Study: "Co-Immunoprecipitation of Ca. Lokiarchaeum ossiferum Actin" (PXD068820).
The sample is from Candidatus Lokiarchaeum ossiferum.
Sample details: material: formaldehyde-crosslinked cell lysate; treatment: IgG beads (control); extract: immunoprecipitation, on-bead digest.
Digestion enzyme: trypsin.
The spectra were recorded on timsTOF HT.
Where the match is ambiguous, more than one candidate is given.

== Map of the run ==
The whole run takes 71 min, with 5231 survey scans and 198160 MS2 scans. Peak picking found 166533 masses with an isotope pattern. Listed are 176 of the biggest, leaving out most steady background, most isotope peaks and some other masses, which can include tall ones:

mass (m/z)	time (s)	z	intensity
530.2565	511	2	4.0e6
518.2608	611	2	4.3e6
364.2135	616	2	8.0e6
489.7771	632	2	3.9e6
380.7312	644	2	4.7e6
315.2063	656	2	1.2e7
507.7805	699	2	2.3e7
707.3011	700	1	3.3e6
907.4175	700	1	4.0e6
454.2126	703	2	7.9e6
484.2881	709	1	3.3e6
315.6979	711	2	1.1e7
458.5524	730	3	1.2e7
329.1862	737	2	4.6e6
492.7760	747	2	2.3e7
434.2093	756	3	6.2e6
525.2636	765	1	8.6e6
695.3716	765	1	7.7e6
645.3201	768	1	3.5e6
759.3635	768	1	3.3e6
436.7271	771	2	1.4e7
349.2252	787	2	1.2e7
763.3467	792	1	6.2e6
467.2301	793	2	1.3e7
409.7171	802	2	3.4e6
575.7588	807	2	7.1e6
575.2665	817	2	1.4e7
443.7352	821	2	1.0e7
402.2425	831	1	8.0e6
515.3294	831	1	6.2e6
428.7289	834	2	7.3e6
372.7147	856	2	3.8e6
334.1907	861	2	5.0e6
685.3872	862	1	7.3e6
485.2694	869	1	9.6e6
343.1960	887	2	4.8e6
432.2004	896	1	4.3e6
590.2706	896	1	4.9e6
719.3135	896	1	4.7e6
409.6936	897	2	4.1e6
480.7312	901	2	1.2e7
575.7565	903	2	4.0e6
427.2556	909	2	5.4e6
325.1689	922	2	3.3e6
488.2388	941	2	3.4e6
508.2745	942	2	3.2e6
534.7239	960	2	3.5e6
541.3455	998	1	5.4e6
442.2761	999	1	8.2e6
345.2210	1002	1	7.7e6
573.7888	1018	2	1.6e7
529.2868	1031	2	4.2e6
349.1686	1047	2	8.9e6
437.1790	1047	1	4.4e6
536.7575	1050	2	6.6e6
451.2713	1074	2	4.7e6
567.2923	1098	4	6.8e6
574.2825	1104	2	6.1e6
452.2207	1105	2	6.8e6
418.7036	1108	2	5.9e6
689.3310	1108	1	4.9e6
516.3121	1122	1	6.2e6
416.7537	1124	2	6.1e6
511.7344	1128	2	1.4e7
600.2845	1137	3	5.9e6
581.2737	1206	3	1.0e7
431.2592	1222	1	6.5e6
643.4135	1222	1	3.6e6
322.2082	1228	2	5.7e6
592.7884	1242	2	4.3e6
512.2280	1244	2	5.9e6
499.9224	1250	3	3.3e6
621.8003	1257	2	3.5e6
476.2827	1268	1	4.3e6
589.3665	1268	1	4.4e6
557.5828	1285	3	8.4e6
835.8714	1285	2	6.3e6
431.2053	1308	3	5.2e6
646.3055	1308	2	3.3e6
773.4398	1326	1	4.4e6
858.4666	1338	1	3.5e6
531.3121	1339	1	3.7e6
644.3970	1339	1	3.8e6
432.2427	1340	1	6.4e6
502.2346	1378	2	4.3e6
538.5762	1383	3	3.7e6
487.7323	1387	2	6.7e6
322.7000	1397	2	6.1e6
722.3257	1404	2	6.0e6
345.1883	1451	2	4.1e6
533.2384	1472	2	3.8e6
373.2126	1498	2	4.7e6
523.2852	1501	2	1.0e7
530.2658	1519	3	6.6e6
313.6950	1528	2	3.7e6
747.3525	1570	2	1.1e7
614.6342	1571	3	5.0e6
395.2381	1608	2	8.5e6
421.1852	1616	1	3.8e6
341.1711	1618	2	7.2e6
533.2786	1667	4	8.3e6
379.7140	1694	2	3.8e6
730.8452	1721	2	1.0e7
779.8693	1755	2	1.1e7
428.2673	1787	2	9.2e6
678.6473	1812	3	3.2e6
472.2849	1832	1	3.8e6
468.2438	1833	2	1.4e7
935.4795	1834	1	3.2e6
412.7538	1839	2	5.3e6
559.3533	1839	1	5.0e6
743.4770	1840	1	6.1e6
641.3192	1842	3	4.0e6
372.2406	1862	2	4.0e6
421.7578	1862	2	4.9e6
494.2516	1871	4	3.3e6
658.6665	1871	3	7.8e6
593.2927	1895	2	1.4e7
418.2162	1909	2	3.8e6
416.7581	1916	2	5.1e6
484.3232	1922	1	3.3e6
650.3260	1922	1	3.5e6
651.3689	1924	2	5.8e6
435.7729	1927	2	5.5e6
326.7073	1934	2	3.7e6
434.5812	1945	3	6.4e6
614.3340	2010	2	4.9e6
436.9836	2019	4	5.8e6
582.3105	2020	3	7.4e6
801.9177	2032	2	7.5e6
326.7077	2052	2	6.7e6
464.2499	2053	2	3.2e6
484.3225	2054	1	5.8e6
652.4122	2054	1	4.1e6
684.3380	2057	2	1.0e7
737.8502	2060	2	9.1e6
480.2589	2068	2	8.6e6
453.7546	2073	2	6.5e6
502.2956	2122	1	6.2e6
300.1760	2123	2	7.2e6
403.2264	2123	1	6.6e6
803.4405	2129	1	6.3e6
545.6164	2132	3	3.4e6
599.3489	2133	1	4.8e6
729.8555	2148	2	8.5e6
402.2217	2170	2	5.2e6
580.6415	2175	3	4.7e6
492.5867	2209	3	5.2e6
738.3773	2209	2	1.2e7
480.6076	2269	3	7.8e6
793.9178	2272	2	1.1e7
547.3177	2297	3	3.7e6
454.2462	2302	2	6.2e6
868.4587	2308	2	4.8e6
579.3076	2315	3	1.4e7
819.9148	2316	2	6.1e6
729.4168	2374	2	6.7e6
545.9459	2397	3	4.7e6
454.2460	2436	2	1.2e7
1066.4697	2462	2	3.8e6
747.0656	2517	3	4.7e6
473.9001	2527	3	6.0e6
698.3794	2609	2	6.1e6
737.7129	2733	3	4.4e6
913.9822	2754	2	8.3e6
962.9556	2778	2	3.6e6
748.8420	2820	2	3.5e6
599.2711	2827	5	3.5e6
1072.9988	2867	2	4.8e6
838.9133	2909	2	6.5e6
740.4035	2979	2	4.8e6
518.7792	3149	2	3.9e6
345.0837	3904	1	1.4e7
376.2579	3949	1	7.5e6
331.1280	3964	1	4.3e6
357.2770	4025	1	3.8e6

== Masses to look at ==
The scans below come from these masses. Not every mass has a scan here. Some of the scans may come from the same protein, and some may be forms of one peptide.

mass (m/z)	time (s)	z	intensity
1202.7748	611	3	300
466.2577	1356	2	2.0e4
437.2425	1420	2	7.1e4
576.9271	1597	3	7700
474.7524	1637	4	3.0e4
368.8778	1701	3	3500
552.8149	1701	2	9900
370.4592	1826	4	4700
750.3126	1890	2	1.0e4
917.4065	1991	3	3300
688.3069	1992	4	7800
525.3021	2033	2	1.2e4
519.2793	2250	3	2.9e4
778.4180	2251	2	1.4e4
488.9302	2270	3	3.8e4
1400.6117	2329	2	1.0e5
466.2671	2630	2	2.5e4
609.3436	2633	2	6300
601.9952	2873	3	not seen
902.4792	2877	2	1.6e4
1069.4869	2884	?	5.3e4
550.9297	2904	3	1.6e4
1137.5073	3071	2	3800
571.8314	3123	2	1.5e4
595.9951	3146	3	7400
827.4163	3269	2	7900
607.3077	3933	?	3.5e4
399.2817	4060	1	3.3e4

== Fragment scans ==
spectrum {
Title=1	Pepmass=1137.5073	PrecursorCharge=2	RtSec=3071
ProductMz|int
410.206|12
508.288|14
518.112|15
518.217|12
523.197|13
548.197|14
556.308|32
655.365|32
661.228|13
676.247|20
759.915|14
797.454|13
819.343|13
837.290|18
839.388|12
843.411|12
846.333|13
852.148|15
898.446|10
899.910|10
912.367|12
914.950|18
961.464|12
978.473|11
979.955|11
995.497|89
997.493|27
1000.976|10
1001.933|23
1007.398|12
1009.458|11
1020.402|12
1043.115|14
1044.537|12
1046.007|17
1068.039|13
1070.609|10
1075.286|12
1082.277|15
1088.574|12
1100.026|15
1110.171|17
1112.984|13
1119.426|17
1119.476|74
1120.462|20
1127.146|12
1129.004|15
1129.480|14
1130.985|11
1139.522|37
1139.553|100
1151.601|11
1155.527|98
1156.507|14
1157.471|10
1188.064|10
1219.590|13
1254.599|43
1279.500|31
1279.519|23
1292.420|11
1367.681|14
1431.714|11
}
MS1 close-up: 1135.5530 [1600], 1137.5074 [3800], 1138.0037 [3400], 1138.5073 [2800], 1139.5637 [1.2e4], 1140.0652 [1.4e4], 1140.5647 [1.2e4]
Peak labels:
508.288: y4
898.446: y7 +QDF
995.497: y8 +P
1155.527: y9 +C(+57.02)
1254.599: y10 +V
1367.681: y11 +L
548.197: b4
1020.402: b9
1119.476: b10 +V
1279.500: b11 +C(+57.02)
978.473: y8-NH3
Interpretation: C(+57.02)INC(+57.02)GAC(+57.02)ALVC(+57.02)PQDFYAVR - 0.99

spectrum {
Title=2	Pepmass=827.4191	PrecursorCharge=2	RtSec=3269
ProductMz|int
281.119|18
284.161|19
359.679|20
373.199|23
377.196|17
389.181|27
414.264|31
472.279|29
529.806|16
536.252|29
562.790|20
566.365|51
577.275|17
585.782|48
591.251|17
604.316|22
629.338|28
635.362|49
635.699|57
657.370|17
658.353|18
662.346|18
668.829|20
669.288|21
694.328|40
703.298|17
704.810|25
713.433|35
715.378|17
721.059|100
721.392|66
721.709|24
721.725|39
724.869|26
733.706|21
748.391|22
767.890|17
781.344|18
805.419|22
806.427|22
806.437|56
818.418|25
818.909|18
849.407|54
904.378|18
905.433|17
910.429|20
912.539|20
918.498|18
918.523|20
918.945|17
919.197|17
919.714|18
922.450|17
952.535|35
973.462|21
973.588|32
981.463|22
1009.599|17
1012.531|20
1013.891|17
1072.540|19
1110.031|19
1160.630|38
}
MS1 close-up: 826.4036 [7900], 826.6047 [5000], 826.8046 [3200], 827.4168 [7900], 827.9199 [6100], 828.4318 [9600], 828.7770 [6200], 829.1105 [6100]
Peak labels:
472.279: y4
658.353: y5 +W
805.419: y6 +F
918.498: y7 +I
1160.630: y9 +NQ
662.346: y10^2 +Y
849.407: b8
767.890: y13-H2O^2
591.251: b6-NH3
818.418: precursor-H2O^2
818.909: precursor-NH3^2
806.427: y6 isotope
Interpretation: TTGAYNQIFWDPIK - 0.90

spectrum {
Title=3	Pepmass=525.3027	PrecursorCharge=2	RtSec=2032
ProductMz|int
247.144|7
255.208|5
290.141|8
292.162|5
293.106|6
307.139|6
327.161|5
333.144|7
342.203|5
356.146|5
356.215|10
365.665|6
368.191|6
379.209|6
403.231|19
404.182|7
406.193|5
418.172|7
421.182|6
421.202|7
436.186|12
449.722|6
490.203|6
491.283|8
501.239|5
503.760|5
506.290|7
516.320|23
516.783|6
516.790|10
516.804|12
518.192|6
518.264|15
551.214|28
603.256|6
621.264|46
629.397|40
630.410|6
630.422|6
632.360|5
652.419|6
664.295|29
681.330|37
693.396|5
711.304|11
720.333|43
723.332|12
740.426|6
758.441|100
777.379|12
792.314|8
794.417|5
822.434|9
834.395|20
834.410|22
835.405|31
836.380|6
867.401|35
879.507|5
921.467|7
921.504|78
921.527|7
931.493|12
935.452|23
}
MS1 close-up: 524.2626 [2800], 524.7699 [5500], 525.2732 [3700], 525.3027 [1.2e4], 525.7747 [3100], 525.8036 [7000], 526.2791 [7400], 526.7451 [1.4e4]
Peak labels:
290.141: y2 +DR
403.231: y3 +L
516.320: y4 +I
629.397: y5 +L
758.441: y6 +E
921.504: y7 +Y
292.162: b2 +KY
421.202: b3 +E
740.426: y6-H2O
404.182: b3-NH3
516.790: precursor-NH3^2
342.203: ILD internal
356.215: ELI internal
Interpretation: KYELILDR - 0.99

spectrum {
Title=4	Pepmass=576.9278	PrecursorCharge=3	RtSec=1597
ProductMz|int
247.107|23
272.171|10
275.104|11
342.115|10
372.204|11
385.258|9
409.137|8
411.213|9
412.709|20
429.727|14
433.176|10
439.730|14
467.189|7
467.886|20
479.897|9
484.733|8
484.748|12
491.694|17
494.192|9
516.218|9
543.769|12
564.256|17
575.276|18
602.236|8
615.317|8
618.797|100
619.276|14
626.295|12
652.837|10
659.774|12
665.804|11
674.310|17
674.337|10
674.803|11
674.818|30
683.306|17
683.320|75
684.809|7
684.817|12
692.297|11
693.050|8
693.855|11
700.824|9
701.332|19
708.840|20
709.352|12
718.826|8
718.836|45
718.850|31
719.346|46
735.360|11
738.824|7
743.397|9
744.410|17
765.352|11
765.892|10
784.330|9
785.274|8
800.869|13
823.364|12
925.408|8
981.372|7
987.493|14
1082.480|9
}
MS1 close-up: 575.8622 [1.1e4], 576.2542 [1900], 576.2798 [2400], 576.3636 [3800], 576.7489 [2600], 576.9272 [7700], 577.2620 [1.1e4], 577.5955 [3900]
Peak labels:
272.171: y2 +PR
385.258: y3 +I
615.317: y5 +DD
743.397: y6 +K
372.204: y6^2
575.276: y9^2 +YEN
618.797: y10^2 +S
683.320: y11^2 +E
718.836: y12^2 +A
484.748: y8-H2O^2
674.310: y11-H2O^2
674.803: y11-NH3^2
275.104: b2-H2O
Interpretation: EYAESYENKDDIPR - 0.99

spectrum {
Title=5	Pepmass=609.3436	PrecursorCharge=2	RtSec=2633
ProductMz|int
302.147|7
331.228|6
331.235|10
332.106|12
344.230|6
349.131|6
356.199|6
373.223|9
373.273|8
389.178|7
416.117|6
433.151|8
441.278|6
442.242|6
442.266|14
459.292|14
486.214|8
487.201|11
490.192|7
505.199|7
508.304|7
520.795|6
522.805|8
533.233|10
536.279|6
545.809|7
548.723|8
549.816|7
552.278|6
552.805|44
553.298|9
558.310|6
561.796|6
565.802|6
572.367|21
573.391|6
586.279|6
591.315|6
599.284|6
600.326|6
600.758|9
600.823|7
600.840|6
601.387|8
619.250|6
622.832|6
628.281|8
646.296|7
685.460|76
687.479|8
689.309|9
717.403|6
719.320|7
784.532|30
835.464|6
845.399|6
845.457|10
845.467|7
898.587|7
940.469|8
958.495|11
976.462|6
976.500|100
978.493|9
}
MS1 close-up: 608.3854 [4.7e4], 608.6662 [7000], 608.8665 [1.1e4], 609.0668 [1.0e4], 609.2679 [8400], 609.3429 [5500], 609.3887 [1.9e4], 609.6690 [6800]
Peak labels:
373.273: y3 +IIK
601.387: y5 +LD
845.457: y7 +ED
976.500: y8 +M
552.805: y9^2 +K
373.223: b3 +IKM
845.399: b7
958.495: b8 +I
536.279: b9^2 +I
356.199: b3-NH3
599.284: b5-H2O
940.469: b8-H2O
600.326: precursor-H2O^2
600.823: precursor-NH3^2
Interpretation: IKMEDLDIIK - 0.99

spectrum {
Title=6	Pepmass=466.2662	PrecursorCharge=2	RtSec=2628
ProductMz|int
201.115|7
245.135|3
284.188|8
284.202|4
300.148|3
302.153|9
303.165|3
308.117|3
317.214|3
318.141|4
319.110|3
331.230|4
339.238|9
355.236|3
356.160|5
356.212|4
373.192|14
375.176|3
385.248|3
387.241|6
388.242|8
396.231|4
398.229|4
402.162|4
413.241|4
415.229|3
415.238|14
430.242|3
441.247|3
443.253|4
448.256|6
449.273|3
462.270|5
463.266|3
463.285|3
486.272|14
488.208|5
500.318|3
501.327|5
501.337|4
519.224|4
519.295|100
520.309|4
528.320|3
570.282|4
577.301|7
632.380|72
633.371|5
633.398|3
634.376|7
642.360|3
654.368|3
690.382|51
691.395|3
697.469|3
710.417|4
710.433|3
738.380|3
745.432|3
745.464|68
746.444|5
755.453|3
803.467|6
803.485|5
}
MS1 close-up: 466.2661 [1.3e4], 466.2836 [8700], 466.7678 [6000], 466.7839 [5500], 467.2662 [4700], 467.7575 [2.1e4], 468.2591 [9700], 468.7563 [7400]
Peak labels:
331.230: y3 +IAK
462.270: y4 +M
519.295: y5 +G
632.380: y6 +L
745.464: y7 +L
413.241: b4
302.153: LGM internal
373.192: GMIA internal
415.238: LLGM internal
Interpretation: GELLGMIAK - 0.95

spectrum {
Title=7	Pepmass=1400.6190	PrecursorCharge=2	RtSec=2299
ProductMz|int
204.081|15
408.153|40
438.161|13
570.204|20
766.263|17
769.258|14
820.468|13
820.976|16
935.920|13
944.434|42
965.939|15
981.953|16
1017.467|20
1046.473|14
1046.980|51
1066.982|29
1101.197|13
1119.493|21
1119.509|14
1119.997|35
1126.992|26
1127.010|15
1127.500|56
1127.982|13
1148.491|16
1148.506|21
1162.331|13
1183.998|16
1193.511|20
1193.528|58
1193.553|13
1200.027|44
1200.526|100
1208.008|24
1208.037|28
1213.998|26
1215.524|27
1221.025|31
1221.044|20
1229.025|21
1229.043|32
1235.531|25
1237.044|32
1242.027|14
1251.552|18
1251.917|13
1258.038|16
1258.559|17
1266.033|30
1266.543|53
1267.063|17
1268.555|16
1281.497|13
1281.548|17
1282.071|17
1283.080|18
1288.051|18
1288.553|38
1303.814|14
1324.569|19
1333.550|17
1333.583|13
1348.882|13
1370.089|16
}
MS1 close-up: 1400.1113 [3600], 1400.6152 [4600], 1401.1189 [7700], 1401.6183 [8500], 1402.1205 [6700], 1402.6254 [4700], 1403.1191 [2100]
Peak labels: -
Interpretation: no peptide assigned

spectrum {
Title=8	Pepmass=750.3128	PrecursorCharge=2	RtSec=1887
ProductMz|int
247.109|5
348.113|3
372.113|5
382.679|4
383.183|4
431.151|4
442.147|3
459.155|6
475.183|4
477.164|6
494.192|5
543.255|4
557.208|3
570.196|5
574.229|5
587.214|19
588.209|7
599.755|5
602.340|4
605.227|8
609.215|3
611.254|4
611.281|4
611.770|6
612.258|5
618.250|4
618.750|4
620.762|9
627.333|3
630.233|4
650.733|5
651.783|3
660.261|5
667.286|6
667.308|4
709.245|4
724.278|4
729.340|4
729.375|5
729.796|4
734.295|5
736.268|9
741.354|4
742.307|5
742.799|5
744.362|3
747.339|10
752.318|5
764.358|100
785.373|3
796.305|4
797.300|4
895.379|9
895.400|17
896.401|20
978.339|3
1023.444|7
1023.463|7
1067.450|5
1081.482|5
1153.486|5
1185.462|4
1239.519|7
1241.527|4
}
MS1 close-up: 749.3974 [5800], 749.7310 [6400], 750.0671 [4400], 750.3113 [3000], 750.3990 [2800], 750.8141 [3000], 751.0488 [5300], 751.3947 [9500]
Peak labels:
667.308: y6
764.358: y7 +P
382.679: y7^2
895.400: y8 +M
1023.463: y9 +Q
1239.519: y11 +SE
477.164: b4
605.227: b5 +Q
736.268: b6 +M
747.339: y7-NH3
611.254: y11-H2O^2
459.155: b4-H2O
587.214: b5-H2O
618.250: PDGSNF internal
Interpretation: EMSEQMPDGSNFK - 0.90

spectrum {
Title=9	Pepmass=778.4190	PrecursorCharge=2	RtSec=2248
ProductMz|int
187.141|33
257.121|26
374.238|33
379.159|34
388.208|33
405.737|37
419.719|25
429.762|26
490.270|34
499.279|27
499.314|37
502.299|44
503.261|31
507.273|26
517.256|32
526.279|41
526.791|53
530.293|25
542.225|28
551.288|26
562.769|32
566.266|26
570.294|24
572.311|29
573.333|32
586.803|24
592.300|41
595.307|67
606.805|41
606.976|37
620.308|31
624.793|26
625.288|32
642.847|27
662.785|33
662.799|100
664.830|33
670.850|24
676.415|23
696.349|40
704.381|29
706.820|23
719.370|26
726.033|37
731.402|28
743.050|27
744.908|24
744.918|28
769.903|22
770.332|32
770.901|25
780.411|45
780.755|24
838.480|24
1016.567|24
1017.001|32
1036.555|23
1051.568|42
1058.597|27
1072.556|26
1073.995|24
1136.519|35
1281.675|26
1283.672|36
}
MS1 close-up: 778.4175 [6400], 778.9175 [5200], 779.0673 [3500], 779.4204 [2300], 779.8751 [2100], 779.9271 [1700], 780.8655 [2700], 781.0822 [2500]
Peak labels:
374.238: y3 +VQK
620.308: y5 +DM
719.370: y6 +V
1051.568: b9
526.279: b9^2
1281.675: b11 +MV
696.349: b12-H2O^2
769.903: precursor-NH3^2
Interpretation: VRNPQEIVDMVQK - 0.90

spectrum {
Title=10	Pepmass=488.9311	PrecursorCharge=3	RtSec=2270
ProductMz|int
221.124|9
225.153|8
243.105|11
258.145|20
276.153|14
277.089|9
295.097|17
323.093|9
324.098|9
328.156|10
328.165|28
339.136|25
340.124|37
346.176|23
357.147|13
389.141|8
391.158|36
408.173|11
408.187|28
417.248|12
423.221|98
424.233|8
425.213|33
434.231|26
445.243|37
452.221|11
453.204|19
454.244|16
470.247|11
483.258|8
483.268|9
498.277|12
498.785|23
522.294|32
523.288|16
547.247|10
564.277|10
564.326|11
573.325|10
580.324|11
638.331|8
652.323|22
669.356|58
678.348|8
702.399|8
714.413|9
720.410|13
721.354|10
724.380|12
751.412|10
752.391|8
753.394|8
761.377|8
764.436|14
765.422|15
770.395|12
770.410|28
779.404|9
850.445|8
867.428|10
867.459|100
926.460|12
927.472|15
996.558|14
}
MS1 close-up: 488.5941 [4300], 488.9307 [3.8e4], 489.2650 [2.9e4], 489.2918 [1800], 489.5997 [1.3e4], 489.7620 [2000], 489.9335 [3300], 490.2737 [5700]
Peak labels:
276.153: y2 +EK
423.221: y3 +F
522.294: y4 +V
669.356: y5 +F
770.410: y6 +T
867.459: y7 +P
434.231: y7^2
498.277: y8^2 +K
243.105: b2 +QN
357.147: b3 +N
258.145: y2-H2O
652.323: y5-NH3
752.391: y6-H2O
850.445: y7-NH3
339.136: b3-H2O
340.124: b3-NH3
452.221: b4-H2O
453.204: b4-NH3
580.324: b5-H2O
678.348: b6-NH3
779.404: b7-NH3
926.460: b8-NH3
483.258: precursor-NH3^3
328.165: PTF-H2O internal
346.176: PTF internal
445.243: PTFV internal
721.354: PTFVFE internal
Interpretation: QNNIKPTFVFEK - 0.99

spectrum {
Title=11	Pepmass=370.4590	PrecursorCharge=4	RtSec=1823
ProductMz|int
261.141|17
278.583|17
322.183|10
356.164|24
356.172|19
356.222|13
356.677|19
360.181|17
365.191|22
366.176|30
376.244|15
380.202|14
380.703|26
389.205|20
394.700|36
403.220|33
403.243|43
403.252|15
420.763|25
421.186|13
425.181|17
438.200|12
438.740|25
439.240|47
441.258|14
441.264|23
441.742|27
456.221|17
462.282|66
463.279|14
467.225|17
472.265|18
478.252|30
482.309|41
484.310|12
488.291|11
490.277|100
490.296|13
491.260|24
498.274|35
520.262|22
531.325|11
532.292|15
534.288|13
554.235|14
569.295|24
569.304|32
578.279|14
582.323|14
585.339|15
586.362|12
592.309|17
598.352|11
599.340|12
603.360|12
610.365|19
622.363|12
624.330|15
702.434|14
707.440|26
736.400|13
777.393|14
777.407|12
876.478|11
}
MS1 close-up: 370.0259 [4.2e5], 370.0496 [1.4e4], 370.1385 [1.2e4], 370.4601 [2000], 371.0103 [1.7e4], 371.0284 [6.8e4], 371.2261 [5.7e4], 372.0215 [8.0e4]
Peak labels:
456.221: y4
569.304: y5 +I
777.407: y7 +AH
389.205: y7^2
876.478: y8 +V
438.740: y8^2
403.243: b3 +RVF
490.277: b4 +S
603.360: b5 +I
702.434: b6 +V
380.202: y7-H2O^2
472.265: b4-H2O
462.282: a4
366.176: HID internal
Interpretation: RVFSIVAHIDHGK - 0.99

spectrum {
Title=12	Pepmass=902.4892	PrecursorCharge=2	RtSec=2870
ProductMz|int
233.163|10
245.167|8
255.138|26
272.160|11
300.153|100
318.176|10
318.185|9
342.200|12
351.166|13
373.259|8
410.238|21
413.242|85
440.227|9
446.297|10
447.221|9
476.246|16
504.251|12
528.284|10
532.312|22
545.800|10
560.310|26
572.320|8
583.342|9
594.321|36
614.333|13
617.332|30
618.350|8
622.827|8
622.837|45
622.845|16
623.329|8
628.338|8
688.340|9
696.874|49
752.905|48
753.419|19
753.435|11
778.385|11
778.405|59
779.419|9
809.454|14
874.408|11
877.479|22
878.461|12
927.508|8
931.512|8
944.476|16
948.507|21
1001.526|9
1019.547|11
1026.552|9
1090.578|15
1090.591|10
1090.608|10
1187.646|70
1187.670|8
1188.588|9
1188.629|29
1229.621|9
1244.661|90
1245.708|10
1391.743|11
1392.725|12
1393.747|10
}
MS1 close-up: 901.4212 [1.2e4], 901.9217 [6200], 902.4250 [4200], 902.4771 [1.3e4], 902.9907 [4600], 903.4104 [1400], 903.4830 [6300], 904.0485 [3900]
Peak labels:
778.405: y6
877.479: y7 +V
948.507: y8 +A
1019.547: y9 +A
1090.591: y10 +A
545.800: y10^2
1187.646: y11 +P
594.321: y11^2
1244.661: y12 +G
622.837: y12^2
1391.743: y13 +F
752.905: y14^2 +L
809.454: y15^2 +I
300.153: b3 +DAI
413.242: b4 +L
560.310: b5 +F
617.332: b6 +G
927.508: b10
1026.552: b11 +V
1001.526: y9-H2O
614.333: y12-NH3^2
272.160: a3
532.312: a5
410.238: PAAAV internal
Interpretation: DAILFGPAAAVYENKPK - 0.99

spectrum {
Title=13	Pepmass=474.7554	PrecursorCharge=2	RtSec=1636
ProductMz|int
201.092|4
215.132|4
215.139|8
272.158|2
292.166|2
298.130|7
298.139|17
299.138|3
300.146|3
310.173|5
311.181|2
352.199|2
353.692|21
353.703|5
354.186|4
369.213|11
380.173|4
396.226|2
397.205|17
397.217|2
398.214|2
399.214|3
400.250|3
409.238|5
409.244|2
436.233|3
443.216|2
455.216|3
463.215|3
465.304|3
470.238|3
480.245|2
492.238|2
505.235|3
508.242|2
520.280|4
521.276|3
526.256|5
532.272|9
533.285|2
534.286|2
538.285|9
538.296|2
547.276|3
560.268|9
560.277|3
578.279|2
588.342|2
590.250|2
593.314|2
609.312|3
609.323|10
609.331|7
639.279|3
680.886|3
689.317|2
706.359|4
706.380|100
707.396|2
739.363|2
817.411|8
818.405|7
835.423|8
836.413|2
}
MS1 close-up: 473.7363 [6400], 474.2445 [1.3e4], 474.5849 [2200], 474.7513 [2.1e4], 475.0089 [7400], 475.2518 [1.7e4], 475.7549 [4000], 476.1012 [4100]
Peak labels:
310.173: y2 +YK
409.244: y3 +V
538.285: y4 +E
609.323: y5 +A
706.380: y6 +P
353.692: y6^2
835.423: y7 +E
292.166: y2-H2O
520.280: y4-H2O
817.411: y7-H2O
818.405: y7-NH3
215.139: a2
298.139: EPA internal
397.205: PAEV internal
463.215: AEVY internal
560.268: PAEVY internal
Interpretation: LEPAEVYK - 0.99

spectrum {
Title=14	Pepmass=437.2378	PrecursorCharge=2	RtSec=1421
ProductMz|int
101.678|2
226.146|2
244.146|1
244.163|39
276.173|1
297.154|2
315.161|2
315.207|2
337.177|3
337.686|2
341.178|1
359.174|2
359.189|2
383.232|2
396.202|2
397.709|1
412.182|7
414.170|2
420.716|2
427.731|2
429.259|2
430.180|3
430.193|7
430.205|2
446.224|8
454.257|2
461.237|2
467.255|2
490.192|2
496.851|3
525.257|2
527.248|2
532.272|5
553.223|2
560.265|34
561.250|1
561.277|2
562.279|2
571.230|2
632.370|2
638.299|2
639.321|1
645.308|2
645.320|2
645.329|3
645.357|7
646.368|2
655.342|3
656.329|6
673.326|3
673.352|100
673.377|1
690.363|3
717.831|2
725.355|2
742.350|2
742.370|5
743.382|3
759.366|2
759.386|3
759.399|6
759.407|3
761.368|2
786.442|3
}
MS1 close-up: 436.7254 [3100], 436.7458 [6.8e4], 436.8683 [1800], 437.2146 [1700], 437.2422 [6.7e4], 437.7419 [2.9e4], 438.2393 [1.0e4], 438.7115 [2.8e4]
Peak labels:
244.163: y2 +PK
359.189: y3 +D
446.224: y4 +S
560.265: y5 +N
673.352: y6 +L
337.177: y6^2
786.442: y7 +I
341.178: y3-H2O
655.342: y6-H2O
656.329: y6-NH3
430.193: LNSD internal
Interpretation: SILNSDPK - 0.99
Looks chimeric with: INLADAQK/2 at m/z 436.74, with y4 461.237, y5 532.272, y6 645.357, y7 759.399

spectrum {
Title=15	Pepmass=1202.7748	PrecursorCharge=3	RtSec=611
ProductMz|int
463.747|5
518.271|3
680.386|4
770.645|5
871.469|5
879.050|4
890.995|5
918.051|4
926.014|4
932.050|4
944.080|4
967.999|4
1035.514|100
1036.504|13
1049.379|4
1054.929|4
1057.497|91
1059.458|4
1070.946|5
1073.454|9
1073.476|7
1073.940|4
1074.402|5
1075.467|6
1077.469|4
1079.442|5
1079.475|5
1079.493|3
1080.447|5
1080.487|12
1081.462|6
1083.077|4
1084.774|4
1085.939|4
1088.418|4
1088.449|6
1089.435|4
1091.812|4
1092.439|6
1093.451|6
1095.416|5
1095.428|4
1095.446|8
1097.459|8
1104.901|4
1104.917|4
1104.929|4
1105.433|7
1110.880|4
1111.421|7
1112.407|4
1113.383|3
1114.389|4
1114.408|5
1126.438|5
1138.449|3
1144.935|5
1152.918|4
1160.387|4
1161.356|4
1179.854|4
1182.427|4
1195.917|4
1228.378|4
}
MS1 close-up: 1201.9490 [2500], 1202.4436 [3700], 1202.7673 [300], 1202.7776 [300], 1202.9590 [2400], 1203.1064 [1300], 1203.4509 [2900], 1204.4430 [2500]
Peak labels: -
Interpretation: unidentified

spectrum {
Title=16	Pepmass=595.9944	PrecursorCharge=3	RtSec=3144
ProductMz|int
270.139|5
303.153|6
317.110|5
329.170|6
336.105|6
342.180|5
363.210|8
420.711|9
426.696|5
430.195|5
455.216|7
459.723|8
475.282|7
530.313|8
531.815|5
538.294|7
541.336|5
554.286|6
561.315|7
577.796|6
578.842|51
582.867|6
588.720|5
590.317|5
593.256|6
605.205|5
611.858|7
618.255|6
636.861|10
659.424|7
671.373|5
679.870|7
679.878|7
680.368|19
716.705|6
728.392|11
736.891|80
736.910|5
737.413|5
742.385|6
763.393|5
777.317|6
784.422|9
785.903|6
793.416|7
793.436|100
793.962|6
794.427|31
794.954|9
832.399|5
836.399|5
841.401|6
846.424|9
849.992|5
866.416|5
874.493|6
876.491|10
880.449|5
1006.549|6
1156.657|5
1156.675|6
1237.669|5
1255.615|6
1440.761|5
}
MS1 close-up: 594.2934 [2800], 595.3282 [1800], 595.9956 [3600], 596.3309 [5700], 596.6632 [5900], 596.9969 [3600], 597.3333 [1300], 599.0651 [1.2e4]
Peak labels:
874.493: y8
530.313: y10^2 +KG
1156.675: y11 +P
578.842: y11^2
679.870: y13^2 +SD
736.891: y14^2 +N
793.436: y15^2 +L
849.992: y16^2 +I
577.796: b11^2
728.392: b14^2 +LGM
784.422: y15-H2O^2
590.317: precursor-NH3^3
317.110: NSD internal
430.195: LNSD internal
Interpretation: SILNSDPKGELLGMIAK - 0.99

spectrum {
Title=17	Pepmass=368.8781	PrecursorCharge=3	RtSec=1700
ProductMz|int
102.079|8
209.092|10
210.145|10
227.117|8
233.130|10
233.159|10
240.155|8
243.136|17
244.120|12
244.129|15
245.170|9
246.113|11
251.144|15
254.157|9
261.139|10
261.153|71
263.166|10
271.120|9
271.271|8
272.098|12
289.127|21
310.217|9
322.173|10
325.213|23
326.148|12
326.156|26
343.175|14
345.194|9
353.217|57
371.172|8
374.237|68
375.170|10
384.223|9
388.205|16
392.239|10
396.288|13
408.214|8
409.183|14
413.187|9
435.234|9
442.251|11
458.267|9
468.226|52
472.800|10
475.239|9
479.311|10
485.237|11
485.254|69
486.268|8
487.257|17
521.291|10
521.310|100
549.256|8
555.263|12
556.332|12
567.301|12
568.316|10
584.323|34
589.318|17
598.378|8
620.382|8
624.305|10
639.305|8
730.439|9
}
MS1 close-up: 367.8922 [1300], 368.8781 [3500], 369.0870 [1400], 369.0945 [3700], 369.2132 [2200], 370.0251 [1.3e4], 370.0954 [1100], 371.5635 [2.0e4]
Peak labels:
261.153: y2 +NK
374.237: y3 +I
521.310: y4 +F
620.382: y5 +V
472.800: y8^2 +KPV
485.254: b4
584.323: b5 +V
244.129: y2-NH3
271.120: b2-H2O
468.226: b4-NH3
567.301: b5-NH3
261.139: a2
556.332: a5
Interpretation: C(+57.02)KPVVFINK - 0.99

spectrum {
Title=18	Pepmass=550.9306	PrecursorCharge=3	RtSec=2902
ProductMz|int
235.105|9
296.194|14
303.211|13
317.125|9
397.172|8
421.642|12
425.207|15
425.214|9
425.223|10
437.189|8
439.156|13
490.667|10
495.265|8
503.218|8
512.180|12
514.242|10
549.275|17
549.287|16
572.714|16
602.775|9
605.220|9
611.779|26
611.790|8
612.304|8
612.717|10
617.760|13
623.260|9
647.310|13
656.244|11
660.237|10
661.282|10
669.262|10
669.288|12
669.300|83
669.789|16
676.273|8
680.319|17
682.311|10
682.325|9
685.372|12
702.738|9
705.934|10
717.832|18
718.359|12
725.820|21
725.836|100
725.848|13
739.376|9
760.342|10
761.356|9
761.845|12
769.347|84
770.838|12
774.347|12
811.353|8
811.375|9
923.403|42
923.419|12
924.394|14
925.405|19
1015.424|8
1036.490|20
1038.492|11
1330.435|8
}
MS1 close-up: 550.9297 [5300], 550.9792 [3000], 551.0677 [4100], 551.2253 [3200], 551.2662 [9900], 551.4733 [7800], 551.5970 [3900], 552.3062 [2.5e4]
Peak labels:
303.211: y2 +RK
549.287: y4 +MD
680.319: y5 +M
923.403: y7 +NE
1036.490: y8 +I
611.779: y10^2 +GE
669.300: y11^2 +D
725.836: y12^2 +L
769.347: y13^2 +S
602.775: y10-H2O^2
760.342: y13-H2O^2
296.194: b3-H2O
Interpretation: LSLDGEINEMMDRK - 0.99

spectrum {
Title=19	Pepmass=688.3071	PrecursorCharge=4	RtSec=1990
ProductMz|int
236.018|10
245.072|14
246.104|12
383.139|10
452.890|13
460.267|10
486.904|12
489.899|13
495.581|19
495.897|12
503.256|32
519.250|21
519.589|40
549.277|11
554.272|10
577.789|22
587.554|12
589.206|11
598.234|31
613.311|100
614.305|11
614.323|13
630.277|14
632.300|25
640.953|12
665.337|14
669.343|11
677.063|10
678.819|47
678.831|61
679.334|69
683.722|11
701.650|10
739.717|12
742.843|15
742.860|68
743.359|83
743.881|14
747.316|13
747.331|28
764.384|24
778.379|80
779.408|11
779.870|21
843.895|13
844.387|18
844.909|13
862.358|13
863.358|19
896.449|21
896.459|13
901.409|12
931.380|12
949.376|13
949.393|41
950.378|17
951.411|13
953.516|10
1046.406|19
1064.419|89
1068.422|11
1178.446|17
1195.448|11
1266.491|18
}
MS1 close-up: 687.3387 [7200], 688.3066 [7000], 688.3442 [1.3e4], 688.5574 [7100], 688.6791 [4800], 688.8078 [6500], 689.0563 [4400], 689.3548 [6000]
Peak labels:
503.256: y4
632.300: y5 +E
747.331: y6 +D
862.358: y7 +D
949.393: y8 +S
1064.419: y9 +D
1195.448: y10 +M
598.234: y10^2
1266.491: y11 +A
549.277: b10^2
577.789: b11^2 +G
613.311: b12^2 +A
678.831: b13^2 +M
452.890: b13^3
742.860: b14^2 +Q
495.581: b14^3
778.379: b15^2 +A
519.250: b15^3
843.895: b16^2 +M
901.409: b17^2 +D
630.277: b18^3 +S
931.380: y8-H2O
1046.406: y9-H2O
1178.446: y10-NH3
519.589: b15^3 isotope
679.334: b13^2 isotope
743.359: b14^2 isotope
Interpretation: RAGLMRPEDAGAMQAMDSDDEEQAR - 0.99

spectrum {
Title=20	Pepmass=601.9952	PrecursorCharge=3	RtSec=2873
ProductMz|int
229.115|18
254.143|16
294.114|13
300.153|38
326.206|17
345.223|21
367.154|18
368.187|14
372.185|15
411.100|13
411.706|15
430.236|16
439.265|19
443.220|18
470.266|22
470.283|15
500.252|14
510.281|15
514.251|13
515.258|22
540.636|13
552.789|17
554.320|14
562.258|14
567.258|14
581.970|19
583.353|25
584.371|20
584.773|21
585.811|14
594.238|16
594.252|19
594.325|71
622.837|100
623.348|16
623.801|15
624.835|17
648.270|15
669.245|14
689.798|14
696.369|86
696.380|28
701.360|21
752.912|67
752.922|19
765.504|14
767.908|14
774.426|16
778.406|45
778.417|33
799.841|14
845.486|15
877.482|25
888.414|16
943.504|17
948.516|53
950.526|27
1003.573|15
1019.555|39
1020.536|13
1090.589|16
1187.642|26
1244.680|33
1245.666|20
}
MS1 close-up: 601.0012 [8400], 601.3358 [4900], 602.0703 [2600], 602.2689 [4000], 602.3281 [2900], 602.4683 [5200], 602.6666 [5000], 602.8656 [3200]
The same neutral mass as scan 12, at another charge and at about the same time. Recurring here: scan 12's y8, y9, y10, y11, y11^2, y12, y12^2 and y14^2.
Peak labels:
778.406: y6
877.482: y7 +V
948.516: y8 +A
1019.555: y9 +A
510.281: y9^2
1090.589: y10 +A
1187.642: y11 +P
594.325: y11^2
1244.680: y12 +G
622.837: y12^2
696.369: y13^2 +F
752.912: y14^2 +L
300.153: b3 +DAI
430.236: y7-H2O^2
585.811: y11-NH3^2
372.185: ENK internal
Interpretation: DAILFGPAAAVYENKPK - 0.99

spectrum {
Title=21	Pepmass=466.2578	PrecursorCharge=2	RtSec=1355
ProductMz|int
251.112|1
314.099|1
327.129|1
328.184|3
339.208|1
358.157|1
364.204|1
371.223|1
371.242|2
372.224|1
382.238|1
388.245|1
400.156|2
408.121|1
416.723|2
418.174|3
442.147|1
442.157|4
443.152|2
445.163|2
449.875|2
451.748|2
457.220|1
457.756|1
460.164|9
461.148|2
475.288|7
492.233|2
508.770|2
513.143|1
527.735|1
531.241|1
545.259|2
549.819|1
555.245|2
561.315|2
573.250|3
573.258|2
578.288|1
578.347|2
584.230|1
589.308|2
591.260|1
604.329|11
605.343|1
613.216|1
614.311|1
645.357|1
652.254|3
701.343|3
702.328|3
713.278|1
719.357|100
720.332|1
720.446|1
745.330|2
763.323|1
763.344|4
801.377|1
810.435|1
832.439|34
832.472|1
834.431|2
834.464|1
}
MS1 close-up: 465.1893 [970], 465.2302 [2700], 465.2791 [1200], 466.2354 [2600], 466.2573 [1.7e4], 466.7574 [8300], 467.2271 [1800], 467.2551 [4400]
Peak labels:
475.288: y4
604.329: y5 +E
719.357: y6 +D
832.439: y7 +I
416.723: y7^2
328.184: b3 +VID
371.223: y3-NH3
701.343: y6-H2O
702.328: y6-NH3
358.157: IDE internal
460.164: DESQ internal
Interpretation: VIDESQIK - 0.98

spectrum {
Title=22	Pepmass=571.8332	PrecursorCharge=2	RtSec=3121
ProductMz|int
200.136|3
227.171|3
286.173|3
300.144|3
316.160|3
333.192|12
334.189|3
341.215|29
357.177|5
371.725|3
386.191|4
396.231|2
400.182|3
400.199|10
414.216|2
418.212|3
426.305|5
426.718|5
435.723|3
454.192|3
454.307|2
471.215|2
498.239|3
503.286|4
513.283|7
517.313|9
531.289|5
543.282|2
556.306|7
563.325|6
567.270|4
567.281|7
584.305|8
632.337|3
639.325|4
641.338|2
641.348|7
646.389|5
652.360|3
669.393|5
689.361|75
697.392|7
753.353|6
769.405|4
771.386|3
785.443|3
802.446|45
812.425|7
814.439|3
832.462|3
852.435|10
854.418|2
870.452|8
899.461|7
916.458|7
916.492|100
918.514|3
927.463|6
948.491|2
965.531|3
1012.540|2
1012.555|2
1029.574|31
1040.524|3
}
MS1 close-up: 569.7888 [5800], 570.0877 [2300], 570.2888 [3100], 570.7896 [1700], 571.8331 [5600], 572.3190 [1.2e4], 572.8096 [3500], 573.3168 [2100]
Peak labels:
333.192: y2 +WK
517.313: y4 +AI
632.337: y5 +D
689.361: y6 +G
802.446: y7 +I
916.492: y8 +N
1029.574: y9 +I
227.171: b2 +II
341.215: b3 +N
454.307: b4 +I
697.392: b7 +GDA
316.160: y2-NH3
899.461: y8-NH3
1012.540: y9-NH3
426.305: a4
669.393: a7
563.325: precursor-NH3^2
357.177: IGDA internal
400.182: NIGD internal
Interpretation: IINIGDAIWK - 0.99

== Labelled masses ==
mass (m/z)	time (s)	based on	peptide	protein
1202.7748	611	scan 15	unlabelled	-
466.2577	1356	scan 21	VIDESQIK	NAD(P)H-quinone oxidoreductase subunit I, chloroplastic (A0ABY6HK54)
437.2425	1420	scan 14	SILNSDPK	Elongation factor 2 (A0ABY6HN09)
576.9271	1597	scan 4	EYAESYENKDDIPR	Elongation factor 2 (A0ABY6HN09)
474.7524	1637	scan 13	LEPAEVYK	Elongation factor 2 (A0ABY6HN09)
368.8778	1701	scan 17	C(+57.02)KPVVFINK	Elongation factor 2 (A0ABY6HN09)
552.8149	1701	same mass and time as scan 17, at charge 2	C(+57.02)KPVVFINK	Elongation factor 2 (A0ABY6HN09)
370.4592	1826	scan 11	RVFSIVAHIDHGK	Elongation factor 2 (A0ABY6HN09)
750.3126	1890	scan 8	EMSEQMPDGSNFK	Elongation factor 2 (A0ABY6HN09)
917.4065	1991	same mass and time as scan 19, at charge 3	RAGLMRPEDAGAMQAMDSDDEEQAR	Elongation factor 2 (A0ABY6HN09)
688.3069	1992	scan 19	RAGLMRPEDAGAMQAMDSDDEEQAR	Elongation factor 2 (A0ABY6HN09)
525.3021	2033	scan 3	KYELILDR	NAD(P)H-quinone oxidoreductase subunit I, chloroplastic (A0ABY6HK54)
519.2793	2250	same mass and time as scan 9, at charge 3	VRNPQEIVDMVQK	Elongation factor 2 (A0ABY6HN09)
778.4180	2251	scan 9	VRNPQEIVDMVQK	Elongation factor 2 (A0ABY6HN09)
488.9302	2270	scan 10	QNNIKPTFVFEK	Elongation factor 2 (A0ABY6HN09)
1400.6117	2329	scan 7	unlabelled	-
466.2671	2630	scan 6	GELLGMIAK	Elongation factor 2 (A0ABY6HN09)
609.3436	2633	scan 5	IKMEDLDIIK	NAD(P)H-quinone oxidoreductase subunit I, chloroplastic (A0ABY6HK54)
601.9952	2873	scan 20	DAILFGPAAAVYENKPK	NAD(P)H-quinone oxidoreductase subunit I, chloroplastic (A0ABY6HK54)
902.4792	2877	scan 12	DAILFGPAAAVYENKPK	NAD(P)H-quinone oxidoreductase subunit I, chloroplastic (A0ABY6HK54)
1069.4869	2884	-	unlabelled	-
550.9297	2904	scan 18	LSLDGEINEMMDRK	Elongation factor 2 (A0ABY6HN09)
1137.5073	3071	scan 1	C(+57.02)INC(+57.02)GAC(+57.02)ALVC(+57.02)PQDFYAVR	NAD(P)H-quinone oxidoreductase subunit I, chloroplastic (A0ABY6HK54)
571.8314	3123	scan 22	IINIGDAIWK	SHSP domain-containing protein (A0ABY6HP02)
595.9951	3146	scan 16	SILNSDPKGELLGMIAK	Elongation factor 2 (A0ABY6HN09)
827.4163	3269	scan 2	TTGAYNQIFWDPIK	NAD(P)H-quinone oxidoreductase subunit I, chloroplastic (A0ABY6HK54)
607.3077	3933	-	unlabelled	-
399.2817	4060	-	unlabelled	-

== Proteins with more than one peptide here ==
- Scans 1, 2, 3, 5, 12, 20 and 21: 6 peptides of NAD(P)H-quinone oxidoreductase subunit I, chloroplastic (NEF87_000190, A0ABY6HK54). These scans cover residues 9-16, 25-32, 48-64, 103-112, 200-218 and 224-237 of its 251 residues.
- Scans 4, 6, 8, 9, 10, 11, 13, 14, 16, 17, 18 and 19: 12 peptides of Elongation factor 2 (NEF87_001175, A0ABY6HN09). These scans cover residues 4-16, 23-35, 45-69, 148-156, 166-173, 223-234, 288-304, 382-395, 515-528 and 731-743 of its 750 residues.